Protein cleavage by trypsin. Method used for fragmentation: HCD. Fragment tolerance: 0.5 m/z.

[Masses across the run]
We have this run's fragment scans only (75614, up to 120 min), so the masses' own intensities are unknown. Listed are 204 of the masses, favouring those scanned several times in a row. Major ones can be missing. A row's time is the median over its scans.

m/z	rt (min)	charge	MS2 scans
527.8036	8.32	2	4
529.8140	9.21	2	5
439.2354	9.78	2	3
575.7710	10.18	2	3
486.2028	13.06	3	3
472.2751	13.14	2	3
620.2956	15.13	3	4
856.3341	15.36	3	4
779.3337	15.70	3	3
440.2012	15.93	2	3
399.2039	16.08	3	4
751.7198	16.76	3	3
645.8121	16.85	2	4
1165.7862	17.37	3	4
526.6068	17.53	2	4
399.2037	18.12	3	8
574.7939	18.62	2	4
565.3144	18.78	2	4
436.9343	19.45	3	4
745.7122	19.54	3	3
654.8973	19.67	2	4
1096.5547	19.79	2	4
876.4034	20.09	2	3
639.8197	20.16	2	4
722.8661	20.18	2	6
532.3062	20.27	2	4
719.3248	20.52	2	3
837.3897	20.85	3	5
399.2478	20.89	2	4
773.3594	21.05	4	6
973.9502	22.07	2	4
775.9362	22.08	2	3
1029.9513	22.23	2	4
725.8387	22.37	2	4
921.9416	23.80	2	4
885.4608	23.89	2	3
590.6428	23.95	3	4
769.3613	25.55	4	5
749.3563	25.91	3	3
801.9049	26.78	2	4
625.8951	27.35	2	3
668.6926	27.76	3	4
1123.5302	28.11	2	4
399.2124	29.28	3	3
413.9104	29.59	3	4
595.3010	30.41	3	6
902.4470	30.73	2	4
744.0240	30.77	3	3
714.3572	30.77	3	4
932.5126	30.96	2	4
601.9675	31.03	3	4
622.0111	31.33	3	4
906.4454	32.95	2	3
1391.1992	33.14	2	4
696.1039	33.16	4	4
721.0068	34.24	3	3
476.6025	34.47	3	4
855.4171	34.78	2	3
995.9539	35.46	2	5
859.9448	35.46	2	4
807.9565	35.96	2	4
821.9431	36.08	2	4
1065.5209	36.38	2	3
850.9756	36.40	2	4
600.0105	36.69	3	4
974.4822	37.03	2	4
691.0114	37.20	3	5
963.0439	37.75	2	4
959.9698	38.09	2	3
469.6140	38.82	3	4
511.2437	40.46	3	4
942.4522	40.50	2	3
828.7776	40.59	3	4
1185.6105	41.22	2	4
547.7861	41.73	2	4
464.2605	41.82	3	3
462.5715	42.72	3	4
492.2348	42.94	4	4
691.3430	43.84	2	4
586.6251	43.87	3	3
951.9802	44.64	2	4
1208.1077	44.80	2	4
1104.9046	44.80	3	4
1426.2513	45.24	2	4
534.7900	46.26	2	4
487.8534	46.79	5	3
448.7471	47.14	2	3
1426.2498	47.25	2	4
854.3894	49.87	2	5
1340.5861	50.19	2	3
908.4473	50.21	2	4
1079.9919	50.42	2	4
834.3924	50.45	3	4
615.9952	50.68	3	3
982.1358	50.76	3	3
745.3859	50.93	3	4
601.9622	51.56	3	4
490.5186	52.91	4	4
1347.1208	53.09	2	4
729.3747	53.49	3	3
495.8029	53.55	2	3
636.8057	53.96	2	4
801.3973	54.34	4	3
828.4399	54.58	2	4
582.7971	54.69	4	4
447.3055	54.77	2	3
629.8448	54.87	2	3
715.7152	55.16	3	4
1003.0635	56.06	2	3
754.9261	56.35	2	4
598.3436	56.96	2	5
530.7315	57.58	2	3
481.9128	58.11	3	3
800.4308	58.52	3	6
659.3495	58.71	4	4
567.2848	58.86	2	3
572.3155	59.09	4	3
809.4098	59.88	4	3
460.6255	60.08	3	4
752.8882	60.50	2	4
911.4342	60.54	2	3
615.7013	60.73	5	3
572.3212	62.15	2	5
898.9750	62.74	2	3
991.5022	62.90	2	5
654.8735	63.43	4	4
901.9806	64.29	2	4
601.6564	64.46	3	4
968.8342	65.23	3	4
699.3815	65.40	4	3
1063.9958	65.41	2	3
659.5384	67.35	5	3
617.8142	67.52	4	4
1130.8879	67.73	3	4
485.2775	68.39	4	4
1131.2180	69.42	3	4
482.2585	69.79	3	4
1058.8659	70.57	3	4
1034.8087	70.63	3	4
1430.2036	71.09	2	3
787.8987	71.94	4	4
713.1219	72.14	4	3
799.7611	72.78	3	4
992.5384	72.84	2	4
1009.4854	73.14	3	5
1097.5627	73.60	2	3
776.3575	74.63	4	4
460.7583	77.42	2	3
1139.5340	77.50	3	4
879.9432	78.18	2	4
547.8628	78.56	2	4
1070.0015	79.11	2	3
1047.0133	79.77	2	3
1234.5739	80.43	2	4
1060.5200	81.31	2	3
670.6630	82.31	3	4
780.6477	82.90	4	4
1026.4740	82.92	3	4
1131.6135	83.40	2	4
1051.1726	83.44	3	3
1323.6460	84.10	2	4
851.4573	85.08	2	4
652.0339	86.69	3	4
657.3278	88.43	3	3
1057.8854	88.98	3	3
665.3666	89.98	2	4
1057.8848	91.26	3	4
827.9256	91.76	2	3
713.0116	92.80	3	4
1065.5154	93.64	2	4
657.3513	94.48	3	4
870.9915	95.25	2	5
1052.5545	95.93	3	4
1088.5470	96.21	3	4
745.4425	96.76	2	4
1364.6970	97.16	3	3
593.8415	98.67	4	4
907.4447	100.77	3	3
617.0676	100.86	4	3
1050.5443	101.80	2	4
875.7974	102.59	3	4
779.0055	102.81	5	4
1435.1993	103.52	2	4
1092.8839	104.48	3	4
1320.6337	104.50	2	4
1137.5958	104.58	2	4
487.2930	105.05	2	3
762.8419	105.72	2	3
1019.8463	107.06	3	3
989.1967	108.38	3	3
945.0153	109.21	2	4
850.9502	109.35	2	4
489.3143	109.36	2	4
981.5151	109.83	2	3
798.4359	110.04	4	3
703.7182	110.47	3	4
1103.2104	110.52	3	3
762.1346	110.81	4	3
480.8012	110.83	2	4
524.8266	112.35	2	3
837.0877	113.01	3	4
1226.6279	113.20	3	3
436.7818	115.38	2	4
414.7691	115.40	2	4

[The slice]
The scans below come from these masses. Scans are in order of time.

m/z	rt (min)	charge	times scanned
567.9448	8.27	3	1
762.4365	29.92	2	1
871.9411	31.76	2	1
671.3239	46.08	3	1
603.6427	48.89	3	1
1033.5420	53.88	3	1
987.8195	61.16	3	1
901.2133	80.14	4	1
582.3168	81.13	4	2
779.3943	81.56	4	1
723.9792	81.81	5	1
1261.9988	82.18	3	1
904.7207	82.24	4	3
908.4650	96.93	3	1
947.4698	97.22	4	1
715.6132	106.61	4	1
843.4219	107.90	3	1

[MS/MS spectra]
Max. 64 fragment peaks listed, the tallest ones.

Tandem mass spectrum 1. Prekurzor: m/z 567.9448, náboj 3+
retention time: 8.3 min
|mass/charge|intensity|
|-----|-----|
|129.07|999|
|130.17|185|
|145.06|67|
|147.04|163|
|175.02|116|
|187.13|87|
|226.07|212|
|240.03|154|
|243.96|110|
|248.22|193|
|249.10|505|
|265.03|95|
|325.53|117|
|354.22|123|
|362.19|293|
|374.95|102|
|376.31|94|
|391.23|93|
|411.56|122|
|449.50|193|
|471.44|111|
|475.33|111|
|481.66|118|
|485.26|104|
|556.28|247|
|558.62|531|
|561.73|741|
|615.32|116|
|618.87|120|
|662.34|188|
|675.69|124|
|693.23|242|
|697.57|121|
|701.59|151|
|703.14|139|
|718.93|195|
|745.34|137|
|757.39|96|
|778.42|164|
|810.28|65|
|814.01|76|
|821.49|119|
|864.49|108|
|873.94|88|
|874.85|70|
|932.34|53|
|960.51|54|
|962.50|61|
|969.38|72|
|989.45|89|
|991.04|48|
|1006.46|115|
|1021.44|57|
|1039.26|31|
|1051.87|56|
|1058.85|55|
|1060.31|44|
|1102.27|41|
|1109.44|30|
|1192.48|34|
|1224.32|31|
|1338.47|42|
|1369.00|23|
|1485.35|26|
Assignment: QHLSVMGQKTDDTNK 0.99
Fragment annotation:
129.07 y1-H2O
147.04 y1
248.22 b2-H2O
249.10 b2-NH3
362.19 y3
411.56 y7++
475.33 y8++
556.28 b10++
561.73 parent-H2O+++
618.87 y11++
693.23 y6
718.93 y13++
778.42 b14++ or y14-H2O++
821.49 y7
932.34 y8-NH3
989.45 y9-NH3
1006.46 y9

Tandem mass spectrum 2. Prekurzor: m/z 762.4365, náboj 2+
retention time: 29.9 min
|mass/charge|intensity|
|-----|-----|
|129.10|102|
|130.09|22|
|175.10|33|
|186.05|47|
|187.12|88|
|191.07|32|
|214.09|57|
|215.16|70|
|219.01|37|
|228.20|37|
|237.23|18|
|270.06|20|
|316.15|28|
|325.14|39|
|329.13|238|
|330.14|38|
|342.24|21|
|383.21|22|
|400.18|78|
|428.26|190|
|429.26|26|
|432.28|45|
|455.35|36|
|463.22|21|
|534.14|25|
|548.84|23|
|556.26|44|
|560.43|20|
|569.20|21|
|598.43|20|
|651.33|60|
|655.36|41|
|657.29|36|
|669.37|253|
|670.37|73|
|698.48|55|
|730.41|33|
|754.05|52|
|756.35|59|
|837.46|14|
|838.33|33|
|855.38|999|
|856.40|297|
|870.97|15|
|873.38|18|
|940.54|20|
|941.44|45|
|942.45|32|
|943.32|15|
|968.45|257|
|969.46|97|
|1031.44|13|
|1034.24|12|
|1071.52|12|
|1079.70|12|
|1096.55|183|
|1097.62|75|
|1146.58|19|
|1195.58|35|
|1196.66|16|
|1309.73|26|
Assignment: TLNVKIPAGVGNGQR 0.99
Fragment annotation:
175.10 y1
187.12 a2
215.16 b2
329.13 b3
400.18 a4
428.26 b4
429.26 b4 M+1
548.84 y11++
556.26 b5
651.33 b6-H2O
655.36 y13++
669.37 b6
838.33 y9-NH3
855.38 y9
856.40 y9 M+1
968.45 y10
969.46 y10 M+1
1096.55 y11
1097.62 y11 M+1
1146.58 b12-H2O
1195.58 y12
1196.66 y12 M+1
1309.73 y13

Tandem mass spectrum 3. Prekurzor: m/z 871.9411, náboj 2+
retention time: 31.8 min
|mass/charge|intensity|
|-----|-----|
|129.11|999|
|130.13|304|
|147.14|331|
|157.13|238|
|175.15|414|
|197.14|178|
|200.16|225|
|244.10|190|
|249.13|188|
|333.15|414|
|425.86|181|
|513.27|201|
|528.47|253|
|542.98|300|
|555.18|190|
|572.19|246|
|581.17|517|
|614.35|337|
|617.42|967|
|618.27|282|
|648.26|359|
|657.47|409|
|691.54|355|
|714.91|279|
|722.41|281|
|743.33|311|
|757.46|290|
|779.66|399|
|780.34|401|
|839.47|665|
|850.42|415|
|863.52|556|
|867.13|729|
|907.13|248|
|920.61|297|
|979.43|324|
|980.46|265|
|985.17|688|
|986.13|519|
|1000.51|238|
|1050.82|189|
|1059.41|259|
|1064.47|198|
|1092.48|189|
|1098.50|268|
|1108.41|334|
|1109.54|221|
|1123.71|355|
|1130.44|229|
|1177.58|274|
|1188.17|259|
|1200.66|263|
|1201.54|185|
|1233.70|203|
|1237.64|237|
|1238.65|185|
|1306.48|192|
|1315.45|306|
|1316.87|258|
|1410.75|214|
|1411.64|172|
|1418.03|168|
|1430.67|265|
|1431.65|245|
Assignment: LAKDDAEKYQTFWK 0.99
Fragment annotation:
129.11 y1-H2O
147.14 y1
157.13 a2
333.15 y2
581.17 y4
614.35 b6
743.33 b7
780.34 y12++
1000.51 y7
1200.66 y9
1201.54 y9 M+1
1315.45 y10
1410.75 b12
1411.64 b12 M+1
1430.67 y11
1431.65 y11 M+1

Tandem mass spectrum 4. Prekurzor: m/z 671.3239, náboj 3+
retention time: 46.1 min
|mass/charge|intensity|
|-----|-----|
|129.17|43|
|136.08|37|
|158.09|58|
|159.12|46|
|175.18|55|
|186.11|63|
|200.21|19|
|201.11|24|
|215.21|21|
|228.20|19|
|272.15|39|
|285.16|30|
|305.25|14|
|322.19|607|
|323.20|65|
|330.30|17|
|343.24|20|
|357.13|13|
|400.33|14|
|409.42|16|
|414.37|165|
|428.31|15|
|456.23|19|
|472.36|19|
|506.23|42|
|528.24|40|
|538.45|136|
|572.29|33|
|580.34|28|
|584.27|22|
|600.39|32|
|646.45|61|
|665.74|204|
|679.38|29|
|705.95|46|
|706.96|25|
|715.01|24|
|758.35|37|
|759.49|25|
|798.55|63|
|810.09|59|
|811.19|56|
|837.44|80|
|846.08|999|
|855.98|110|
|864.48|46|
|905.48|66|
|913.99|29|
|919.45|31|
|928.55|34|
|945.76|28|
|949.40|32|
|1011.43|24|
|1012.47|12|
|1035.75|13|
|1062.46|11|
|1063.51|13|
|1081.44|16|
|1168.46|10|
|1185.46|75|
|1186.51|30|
Assignment: NAVDNASREVESRFDFR 0.99
Fragment annotation:
175.18 y1
186.11 b2
285.16 b3
322.19 y2
414.37 y6++
528.24 y8++
538.45 y13+++
665.74 parent-H2O+++
846.08 b15++
864.48 y14++
913.99 y15++
919.45 b16++
949.40 y16++
1185.46 b11
1186.51 b11 M+1

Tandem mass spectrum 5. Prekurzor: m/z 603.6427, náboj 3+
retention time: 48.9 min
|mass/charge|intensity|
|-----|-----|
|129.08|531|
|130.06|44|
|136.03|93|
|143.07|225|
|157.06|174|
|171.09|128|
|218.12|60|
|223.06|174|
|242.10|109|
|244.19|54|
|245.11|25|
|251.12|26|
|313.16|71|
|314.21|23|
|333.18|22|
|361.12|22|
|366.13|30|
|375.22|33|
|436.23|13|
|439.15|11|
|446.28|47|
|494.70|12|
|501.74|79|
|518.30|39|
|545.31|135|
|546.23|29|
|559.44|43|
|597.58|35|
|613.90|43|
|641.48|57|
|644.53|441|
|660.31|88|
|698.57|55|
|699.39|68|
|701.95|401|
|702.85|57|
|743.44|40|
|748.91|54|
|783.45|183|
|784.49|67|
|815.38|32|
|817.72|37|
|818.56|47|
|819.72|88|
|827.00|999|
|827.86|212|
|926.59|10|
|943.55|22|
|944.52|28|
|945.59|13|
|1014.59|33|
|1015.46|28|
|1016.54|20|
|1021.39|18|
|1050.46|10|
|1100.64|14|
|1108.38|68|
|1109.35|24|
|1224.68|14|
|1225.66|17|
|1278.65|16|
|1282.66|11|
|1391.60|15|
Assignment: GVSYDGLDRSVDVAISR 0.99
Fragment annotation:
129.08 a2
136.03 Y immonium
157.06 b2
375.22 y3
446.28 y4
501.74 y9++
545.31 y5
546.23 y5 M+1
559.44 y10++
644.53 y12++
660.31 y6
701.95 y13++
783.45 y14++
827.00 y15++
1050.46 b10

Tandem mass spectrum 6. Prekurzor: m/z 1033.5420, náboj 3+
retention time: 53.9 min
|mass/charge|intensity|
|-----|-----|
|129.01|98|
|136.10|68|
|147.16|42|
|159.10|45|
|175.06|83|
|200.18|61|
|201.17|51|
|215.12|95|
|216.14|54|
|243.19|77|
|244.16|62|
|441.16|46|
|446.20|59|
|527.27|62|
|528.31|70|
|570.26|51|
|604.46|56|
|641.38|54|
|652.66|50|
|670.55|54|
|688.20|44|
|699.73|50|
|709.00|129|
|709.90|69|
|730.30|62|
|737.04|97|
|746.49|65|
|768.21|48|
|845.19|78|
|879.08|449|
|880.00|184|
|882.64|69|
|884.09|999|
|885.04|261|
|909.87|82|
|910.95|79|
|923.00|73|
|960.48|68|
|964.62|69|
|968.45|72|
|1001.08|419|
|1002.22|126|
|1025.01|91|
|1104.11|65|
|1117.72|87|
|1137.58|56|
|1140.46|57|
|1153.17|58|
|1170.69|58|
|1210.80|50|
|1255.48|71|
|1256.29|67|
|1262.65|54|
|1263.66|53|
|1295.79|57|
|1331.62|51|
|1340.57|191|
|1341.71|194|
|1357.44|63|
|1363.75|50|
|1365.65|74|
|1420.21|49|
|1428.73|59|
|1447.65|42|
Assignment: not identified

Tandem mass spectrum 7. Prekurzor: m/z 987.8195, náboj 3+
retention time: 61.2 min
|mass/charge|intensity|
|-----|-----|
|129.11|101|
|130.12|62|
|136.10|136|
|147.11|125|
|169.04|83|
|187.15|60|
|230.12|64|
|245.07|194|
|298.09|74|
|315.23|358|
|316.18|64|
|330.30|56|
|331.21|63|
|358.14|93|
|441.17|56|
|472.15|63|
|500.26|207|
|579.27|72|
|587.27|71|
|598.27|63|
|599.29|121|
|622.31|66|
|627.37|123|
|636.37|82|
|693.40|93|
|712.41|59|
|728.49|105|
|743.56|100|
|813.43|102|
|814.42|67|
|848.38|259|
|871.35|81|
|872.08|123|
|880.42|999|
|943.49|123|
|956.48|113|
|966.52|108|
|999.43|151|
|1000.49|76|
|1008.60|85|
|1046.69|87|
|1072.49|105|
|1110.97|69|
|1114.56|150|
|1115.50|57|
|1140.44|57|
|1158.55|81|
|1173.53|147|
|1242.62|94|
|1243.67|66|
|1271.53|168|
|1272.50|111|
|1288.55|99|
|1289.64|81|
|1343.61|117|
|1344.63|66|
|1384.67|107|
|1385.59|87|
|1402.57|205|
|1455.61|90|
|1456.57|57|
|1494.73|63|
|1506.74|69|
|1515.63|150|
Assignment: ENAEGDRTTPSIIAYTQDGETLVGQPAK 0.99
Fragment annotation:
129.11 y1-H2O
136.10 Y immonium
147.11 y1
315.23 y3
500.26 y5
598.27 b6-H2O
599.29 y6
622.31 y12++
636.37 b12++
712.41 y7
728.49 b14++
813.43 y8
814.42 y8 M+1
956.48 b9-H2O
999.43 y10
1000.49 y10 M+1
1114.56 y11
1115.50 y11 M+1
1140.44 b11-H2O
1158.55 b11
1242.62 y12
1243.67 y12 M+1
1271.53 b12
1272.50 b12 M+1
1343.61 y13
1344.63 y13 M+1
1384.67 b13
1385.59 b13 M+1
1455.61 b14
1456.57 b14 M+1
1506.74 y14

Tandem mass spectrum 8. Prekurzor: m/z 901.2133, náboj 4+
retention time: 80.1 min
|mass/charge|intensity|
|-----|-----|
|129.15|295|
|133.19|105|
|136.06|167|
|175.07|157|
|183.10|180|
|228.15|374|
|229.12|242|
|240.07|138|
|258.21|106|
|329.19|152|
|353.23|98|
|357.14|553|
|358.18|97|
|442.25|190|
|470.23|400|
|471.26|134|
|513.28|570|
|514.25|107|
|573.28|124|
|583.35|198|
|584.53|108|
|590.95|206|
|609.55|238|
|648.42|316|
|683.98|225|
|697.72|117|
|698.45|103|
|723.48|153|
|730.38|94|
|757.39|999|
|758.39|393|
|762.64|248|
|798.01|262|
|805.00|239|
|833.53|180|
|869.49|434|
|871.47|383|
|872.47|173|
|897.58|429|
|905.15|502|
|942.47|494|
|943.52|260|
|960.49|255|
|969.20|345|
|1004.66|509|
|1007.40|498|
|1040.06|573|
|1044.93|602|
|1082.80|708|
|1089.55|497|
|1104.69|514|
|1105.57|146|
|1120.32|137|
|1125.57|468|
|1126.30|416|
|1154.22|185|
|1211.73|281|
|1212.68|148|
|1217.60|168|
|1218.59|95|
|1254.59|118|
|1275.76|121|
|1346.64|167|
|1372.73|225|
Assignment: GAVEIIFKGHQDVEAAQAEYVEKFANPFPAAVR 0.99
Fragment annotation:
129.15 b2
136.06 Y immonium
175.07 y1
228.15 b3
329.19 a4
357.14 b4
358.18 b4 M+1
442.25 a5
470.23 b5
471.26 b5 M+1
513.28 y5
514.25 y5 M+1
583.35 b6
590.95 b11++
609.55 y11++
648.42 b12++
723.48 y13++
730.38 b7
757.39 y7
758.39 y7 M+1
762.64 b14++
798.01 b15++
805.00 y14++
833.53 b16++
869.49 y15++
871.47 y8
872.47 y8 M+1
897.58 b17++
905.15 y16++
942.47 y9
943.52 y9 M+1
960.49 y17-NH3++ or y17-H2O++
969.20 y17++
1004.66 y18++
1007.40 y27+++
1040.06 y19++
1044.93 y28+++
1082.80 y29+++
1089.55 y10
1104.69 y20++
1125.57 y30+++
1154.22 y21++
1211.73 y22++
1217.60 y11
1218.59 y11 M+1
1275.76 y23++
1346.64 y12
1372.73 y25++

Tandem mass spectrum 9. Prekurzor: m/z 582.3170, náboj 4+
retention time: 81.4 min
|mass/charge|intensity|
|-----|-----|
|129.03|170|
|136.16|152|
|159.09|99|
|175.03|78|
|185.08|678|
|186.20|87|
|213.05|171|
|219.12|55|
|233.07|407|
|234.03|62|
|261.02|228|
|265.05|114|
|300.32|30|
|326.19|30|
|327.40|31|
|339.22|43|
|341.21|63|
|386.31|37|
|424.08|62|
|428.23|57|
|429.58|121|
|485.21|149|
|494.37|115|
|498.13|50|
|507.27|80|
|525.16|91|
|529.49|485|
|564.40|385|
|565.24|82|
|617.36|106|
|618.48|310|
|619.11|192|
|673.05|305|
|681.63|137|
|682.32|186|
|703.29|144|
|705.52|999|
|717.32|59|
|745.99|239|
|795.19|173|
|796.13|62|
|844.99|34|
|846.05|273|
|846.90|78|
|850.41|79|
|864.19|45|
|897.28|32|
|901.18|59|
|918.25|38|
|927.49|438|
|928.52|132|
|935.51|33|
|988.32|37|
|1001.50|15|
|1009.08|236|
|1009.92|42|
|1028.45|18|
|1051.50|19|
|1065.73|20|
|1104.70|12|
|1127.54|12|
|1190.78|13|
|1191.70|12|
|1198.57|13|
Assignment: LVPYYTVKEFVESLETPRR 0.99
Fragment annotation:
136.16 Y immonium
175.03 y1
185.08 a2
213.05 b2
265.05 y4++
386.31 y6++
428.23 y3
494.37 y8++
529.49 y4
564.40 y14+++
617.36 y10++
619.11 y15+++
673.05 y16+++ or y11-H2O++
682.32 y11++
705.52 y17+++
745.99 y12++
795.19 y13++
846.05 y14++
927.49 y15++
1009.08 y16++

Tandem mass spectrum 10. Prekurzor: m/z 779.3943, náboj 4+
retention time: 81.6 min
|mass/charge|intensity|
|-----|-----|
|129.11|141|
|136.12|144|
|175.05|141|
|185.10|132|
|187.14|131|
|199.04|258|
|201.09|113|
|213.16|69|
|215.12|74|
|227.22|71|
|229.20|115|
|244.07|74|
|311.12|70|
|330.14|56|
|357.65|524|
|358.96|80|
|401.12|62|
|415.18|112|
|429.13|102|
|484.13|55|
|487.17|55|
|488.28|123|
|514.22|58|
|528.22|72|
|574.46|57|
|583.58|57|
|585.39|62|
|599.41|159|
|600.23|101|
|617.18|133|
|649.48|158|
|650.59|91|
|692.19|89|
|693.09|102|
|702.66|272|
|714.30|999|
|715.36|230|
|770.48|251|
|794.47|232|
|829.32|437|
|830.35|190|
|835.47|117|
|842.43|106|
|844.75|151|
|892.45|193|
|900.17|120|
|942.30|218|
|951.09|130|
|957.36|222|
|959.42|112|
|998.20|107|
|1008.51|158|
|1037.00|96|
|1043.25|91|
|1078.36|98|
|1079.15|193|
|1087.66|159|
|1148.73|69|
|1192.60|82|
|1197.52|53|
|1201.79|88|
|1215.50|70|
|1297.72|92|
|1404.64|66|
Assignment: VEQRTDLDKLVIEMETNGTIDPEEAIR 0.99
Fragment annotation:
175.05 y1
201.09 a2
357.65 y6++
415.18 y7++
488.28 y4
514.22 b13+++
617.18 y5
649.48 b11++
714.30 y6
715.36 y6 M+1
770.48 b13++
829.32 y7
830.35 y7 M+1
842.43 b7
951.09 b16++
957.36 b8
959.42 y17++
1008.51 b17++
1037.00 b18++
1197.52 y11-NH3
1297.72 b11

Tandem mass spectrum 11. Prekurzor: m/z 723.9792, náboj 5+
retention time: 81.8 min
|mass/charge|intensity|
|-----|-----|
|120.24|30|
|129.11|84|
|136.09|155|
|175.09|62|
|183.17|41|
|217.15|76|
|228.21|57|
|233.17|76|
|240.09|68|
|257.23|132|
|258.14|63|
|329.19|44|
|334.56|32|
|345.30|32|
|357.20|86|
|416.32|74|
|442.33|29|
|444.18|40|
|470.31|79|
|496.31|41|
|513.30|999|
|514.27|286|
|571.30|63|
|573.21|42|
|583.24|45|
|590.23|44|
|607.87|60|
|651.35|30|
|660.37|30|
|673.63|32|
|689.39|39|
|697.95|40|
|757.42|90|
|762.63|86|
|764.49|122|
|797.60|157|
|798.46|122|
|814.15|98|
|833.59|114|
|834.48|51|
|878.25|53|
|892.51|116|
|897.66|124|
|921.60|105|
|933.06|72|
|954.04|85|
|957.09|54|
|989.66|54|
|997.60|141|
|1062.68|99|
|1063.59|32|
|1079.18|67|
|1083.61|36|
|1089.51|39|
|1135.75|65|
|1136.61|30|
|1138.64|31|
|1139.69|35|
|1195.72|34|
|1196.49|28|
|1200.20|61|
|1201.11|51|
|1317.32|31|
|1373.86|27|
Assignment: no reliable match

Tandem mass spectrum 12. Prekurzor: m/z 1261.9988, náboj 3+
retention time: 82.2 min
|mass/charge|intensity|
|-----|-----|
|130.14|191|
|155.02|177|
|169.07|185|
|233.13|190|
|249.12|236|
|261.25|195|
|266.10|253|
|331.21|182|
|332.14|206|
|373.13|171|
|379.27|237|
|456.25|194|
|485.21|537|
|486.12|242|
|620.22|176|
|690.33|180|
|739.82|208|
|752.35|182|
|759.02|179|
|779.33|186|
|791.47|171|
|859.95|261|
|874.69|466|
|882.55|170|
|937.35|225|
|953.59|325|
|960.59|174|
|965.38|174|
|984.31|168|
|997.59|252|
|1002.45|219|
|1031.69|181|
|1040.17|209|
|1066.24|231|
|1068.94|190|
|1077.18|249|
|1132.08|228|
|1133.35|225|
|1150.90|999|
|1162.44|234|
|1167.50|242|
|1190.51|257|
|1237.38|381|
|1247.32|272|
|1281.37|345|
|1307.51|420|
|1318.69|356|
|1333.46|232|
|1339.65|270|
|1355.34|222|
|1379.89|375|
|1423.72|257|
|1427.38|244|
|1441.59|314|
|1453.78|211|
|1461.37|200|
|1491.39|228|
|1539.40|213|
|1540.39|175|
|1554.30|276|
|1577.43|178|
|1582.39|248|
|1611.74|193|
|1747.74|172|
Assignment: HQIAAVGLFLGDGDSVKVTQLDEELGHVGLAQPGSPK selected as M+1 0.75
Fragment annotation:
130.14 y1-NH3
249.12 b2-NH3
261.25 b5++
266.10 b2
331.21 y3
379.27 b3
485.21 y5
620.22 b6
937.35 b9
953.59 y10
1133.35 b22++
1281.37 y25++
1318.69 b25++
1423.72 y28++
1453.78 a15
1554.30 y30++
1582.39 y31++

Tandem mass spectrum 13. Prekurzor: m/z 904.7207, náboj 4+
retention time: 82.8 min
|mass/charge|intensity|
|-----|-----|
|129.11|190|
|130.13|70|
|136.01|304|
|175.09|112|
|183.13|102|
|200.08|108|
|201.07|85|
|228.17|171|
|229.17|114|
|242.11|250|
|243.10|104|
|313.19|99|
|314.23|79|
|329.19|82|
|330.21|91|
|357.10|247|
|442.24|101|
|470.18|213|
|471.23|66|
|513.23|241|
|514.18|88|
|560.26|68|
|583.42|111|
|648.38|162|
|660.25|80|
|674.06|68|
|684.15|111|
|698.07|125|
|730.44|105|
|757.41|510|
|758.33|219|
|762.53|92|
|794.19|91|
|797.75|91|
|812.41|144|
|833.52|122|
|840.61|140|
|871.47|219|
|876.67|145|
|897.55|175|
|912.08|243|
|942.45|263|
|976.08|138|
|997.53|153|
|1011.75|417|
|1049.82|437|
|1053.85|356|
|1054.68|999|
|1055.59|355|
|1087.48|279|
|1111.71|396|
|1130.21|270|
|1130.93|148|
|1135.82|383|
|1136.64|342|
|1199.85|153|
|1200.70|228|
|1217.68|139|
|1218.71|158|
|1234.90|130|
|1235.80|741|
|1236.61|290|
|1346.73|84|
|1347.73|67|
Assignment: GAVEIIFKGHQDVEAAQAEYVE[+14.0157]KFANPFPAAVR 0.45; or GAVEIIFKGHQDVEAAQAE[+14.0157]YVEKFANPFPAAVR 0.25
The fragments leave the site open.
Fragment annotation (first sequence):
129.11 b2
136.01 Y immonium
175.09 y1
200.08 a3
228.17 b3
357.10 b4
442.24 a5
470.18 b5
471.23 b5 M+1
513.23 y5
514.18 y5 M+1
583.42 b6
648.38 b12++
660.25 y6
698.07 b13++
730.44 b7 or y13++
757.41 y7
758.33 y7 M+1
762.53 b14++
833.52 b16++
871.47 y8
876.67 y15++
897.55 b17++ or b9-H2O
912.08 y16++
942.45 y9
976.08 y17++
997.53 b19++
1011.75 y18++
1049.82 y28+++
1087.48 y29+++
1111.71 y20++
1130.21 y30+++
1217.68 y11
1218.71 y22++

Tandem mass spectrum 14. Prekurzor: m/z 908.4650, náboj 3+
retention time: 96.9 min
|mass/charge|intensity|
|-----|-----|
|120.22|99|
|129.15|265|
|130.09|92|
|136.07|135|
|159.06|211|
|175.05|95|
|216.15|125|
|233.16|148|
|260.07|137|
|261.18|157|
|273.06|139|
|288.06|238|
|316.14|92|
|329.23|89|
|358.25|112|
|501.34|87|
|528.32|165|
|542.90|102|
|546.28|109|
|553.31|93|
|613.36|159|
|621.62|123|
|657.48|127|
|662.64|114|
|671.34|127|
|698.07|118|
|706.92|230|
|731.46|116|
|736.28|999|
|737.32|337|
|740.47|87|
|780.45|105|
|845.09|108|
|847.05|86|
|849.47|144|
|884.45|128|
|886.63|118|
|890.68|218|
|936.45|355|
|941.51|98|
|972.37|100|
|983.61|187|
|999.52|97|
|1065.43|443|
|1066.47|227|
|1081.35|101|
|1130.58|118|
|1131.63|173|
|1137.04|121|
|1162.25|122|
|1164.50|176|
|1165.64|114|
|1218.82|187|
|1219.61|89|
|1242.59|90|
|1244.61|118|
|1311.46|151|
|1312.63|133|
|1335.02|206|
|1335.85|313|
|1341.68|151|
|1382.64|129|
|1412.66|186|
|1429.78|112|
Assignment: TWLGNSAGRIDAVAFVESIPFSETR 0.99
Fragment annotation:
159.06 W immonium
175.05 y1
260.07 a2
288.06 b2
621.62 b12++
671.34 b13++
706.92 b14++
736.28 y6
737.32 y6 M+1
780.45 b15++
849.47 y7
936.45 y8
1065.43 y9
1066.47 y9 M+1
1162.25 y22++
1164.50 y10
1165.64 y10 M+1
1218.82 y23++
1242.59 b12
1311.46 y11 or y24++
1341.68 b13
1382.64 y12
1412.66 b14

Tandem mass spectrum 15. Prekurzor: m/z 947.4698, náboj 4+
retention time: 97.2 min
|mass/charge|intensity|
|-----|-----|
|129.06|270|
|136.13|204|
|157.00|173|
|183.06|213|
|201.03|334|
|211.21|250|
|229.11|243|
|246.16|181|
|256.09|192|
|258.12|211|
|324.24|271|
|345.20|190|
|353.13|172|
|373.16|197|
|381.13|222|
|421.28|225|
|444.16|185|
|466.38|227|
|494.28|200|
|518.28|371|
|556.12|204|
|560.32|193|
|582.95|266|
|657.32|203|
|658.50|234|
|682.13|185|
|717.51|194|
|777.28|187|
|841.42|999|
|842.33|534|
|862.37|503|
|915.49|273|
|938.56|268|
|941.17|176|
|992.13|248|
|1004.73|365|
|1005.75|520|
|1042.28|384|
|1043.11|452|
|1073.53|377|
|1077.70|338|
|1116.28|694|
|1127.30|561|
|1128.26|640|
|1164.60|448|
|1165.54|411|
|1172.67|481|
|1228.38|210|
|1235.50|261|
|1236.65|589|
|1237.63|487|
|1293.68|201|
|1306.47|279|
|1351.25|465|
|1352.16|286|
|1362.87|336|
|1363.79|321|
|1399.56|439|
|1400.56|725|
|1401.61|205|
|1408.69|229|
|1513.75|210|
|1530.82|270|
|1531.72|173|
Assignment: AAIDSGLVDMIDLELFTGDDQVKETVAYAHAHDVK 0.90
Fragment annotation:
129.06 y1-H2O
136.13 Y immonium
229.11 y2-NH3
246.16 y2
256.09 b3
353.13 b4-H2O
556.12 y10++
777.28 y7
992.13 y18++
1042.28 y19++
1073.53 b30+++
1116.28 y20++
1172.67 y21++
1293.68 y23++
1351.25 y24++
1530.82 y27++

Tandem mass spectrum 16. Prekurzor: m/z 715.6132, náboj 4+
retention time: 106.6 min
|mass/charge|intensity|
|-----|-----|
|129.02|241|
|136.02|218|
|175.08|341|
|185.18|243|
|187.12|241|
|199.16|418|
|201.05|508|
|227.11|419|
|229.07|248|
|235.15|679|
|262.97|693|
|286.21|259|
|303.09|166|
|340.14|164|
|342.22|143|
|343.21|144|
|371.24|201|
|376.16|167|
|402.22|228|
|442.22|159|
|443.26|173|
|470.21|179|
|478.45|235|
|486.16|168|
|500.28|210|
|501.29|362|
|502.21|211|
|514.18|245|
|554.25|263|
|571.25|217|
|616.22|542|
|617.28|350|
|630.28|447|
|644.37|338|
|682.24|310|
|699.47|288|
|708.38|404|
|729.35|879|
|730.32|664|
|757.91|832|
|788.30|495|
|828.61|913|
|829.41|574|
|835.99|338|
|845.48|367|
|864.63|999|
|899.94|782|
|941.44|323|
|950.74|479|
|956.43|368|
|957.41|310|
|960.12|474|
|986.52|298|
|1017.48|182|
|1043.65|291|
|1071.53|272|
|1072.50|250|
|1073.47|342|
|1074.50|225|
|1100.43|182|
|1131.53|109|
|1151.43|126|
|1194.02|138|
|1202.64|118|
Assignment: DFLPGMLDATAGGVVQADEQLLESARR 0.99
Fragment annotation:
175.08 y1
235.15 a2
262.97 b2
376.16 b3
402.22 y3
644.37 y11++
708.38 y12++
757.91 y13++
835.99 y15++
864.63 y16++
899.94 y17++
950.74 y18++
1043.65 y20++
1100.43 y21++
1194.02 y23++

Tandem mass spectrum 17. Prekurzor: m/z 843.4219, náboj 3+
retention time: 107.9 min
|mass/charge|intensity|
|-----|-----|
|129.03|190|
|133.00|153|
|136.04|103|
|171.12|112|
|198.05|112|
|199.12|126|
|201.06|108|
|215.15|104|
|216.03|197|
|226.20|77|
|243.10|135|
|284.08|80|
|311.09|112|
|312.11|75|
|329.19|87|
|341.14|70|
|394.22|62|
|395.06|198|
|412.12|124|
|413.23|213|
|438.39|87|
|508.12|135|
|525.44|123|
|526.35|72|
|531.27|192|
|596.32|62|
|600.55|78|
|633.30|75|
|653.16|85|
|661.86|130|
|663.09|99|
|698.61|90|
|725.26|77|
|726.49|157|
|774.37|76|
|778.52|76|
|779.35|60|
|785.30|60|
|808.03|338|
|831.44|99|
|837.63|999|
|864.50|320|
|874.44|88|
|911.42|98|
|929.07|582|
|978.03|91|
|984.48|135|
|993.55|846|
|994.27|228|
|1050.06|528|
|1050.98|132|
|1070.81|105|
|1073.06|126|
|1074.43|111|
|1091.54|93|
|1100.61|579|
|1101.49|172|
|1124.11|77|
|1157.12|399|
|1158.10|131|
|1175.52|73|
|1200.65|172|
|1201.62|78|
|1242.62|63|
Assignment: QSLTLEELYQMFRDGADGVISR 0.99
Fragment annotation:
136.04 Y immonium
198.05 b2-H2O
199.12 b2-NH3
216.03 b2
311.09 b3-H2O
329.19 b3
412.12 b4-H2O
413.23 b4-NH3
525.44 b5-H2O
531.27 y5
726.49 y13++
774.37 y8
808.03 y14++
837.63 parent-H2O+++
864.50 y15++
929.07 y16++
984.48 y17-H2O++
993.55 y17++
1050.06 y18++
1091.54 y19-H2O++
1100.61 y19++
1157.12 y20++
1175.52 y11-NH3
1200.65 y21++

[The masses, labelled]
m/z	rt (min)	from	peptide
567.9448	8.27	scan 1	QHLSVMGQKTDDTNK
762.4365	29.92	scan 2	TLNVKIPAGVGNGQR
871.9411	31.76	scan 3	LAKDDAEKYQTFWK
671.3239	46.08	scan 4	NAVDNASREVESRFDFR
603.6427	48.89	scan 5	GVSYDGLDRSVDVAISR
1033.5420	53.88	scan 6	unknown
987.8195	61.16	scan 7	ENAEGDRTTPSIIAYTQDGETLVGQPAK
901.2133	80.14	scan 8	GAVEIIFKGHQDVEAAQAEYVEKFANPFPAAVR
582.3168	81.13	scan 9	LVPYYTVKEFVESLETPRR
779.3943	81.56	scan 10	VEQRTDLDKLVIEMETNGTIDPEEAIR
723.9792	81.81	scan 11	unknown
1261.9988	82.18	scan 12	HQIAAVGLFLGDGDSVKVTQLDEELGHVGLAQPGSPK selected as M+1 (uncertain)
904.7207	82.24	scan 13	GAVEIIFKGHQDVEAAQAEYVE[+14.0157]KFANPFPAAVR (only a guess)
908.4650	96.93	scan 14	TWLGNSAGRIDAVAFVESIPFSETR
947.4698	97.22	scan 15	AAIDSGLVDMIDLELFTGDDQVKETVAYAHAHDVK
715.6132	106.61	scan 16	DFLPGMLDATAGGVVQADEQLLESARR
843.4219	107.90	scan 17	QSLTLEELYQMFRDGADGVISR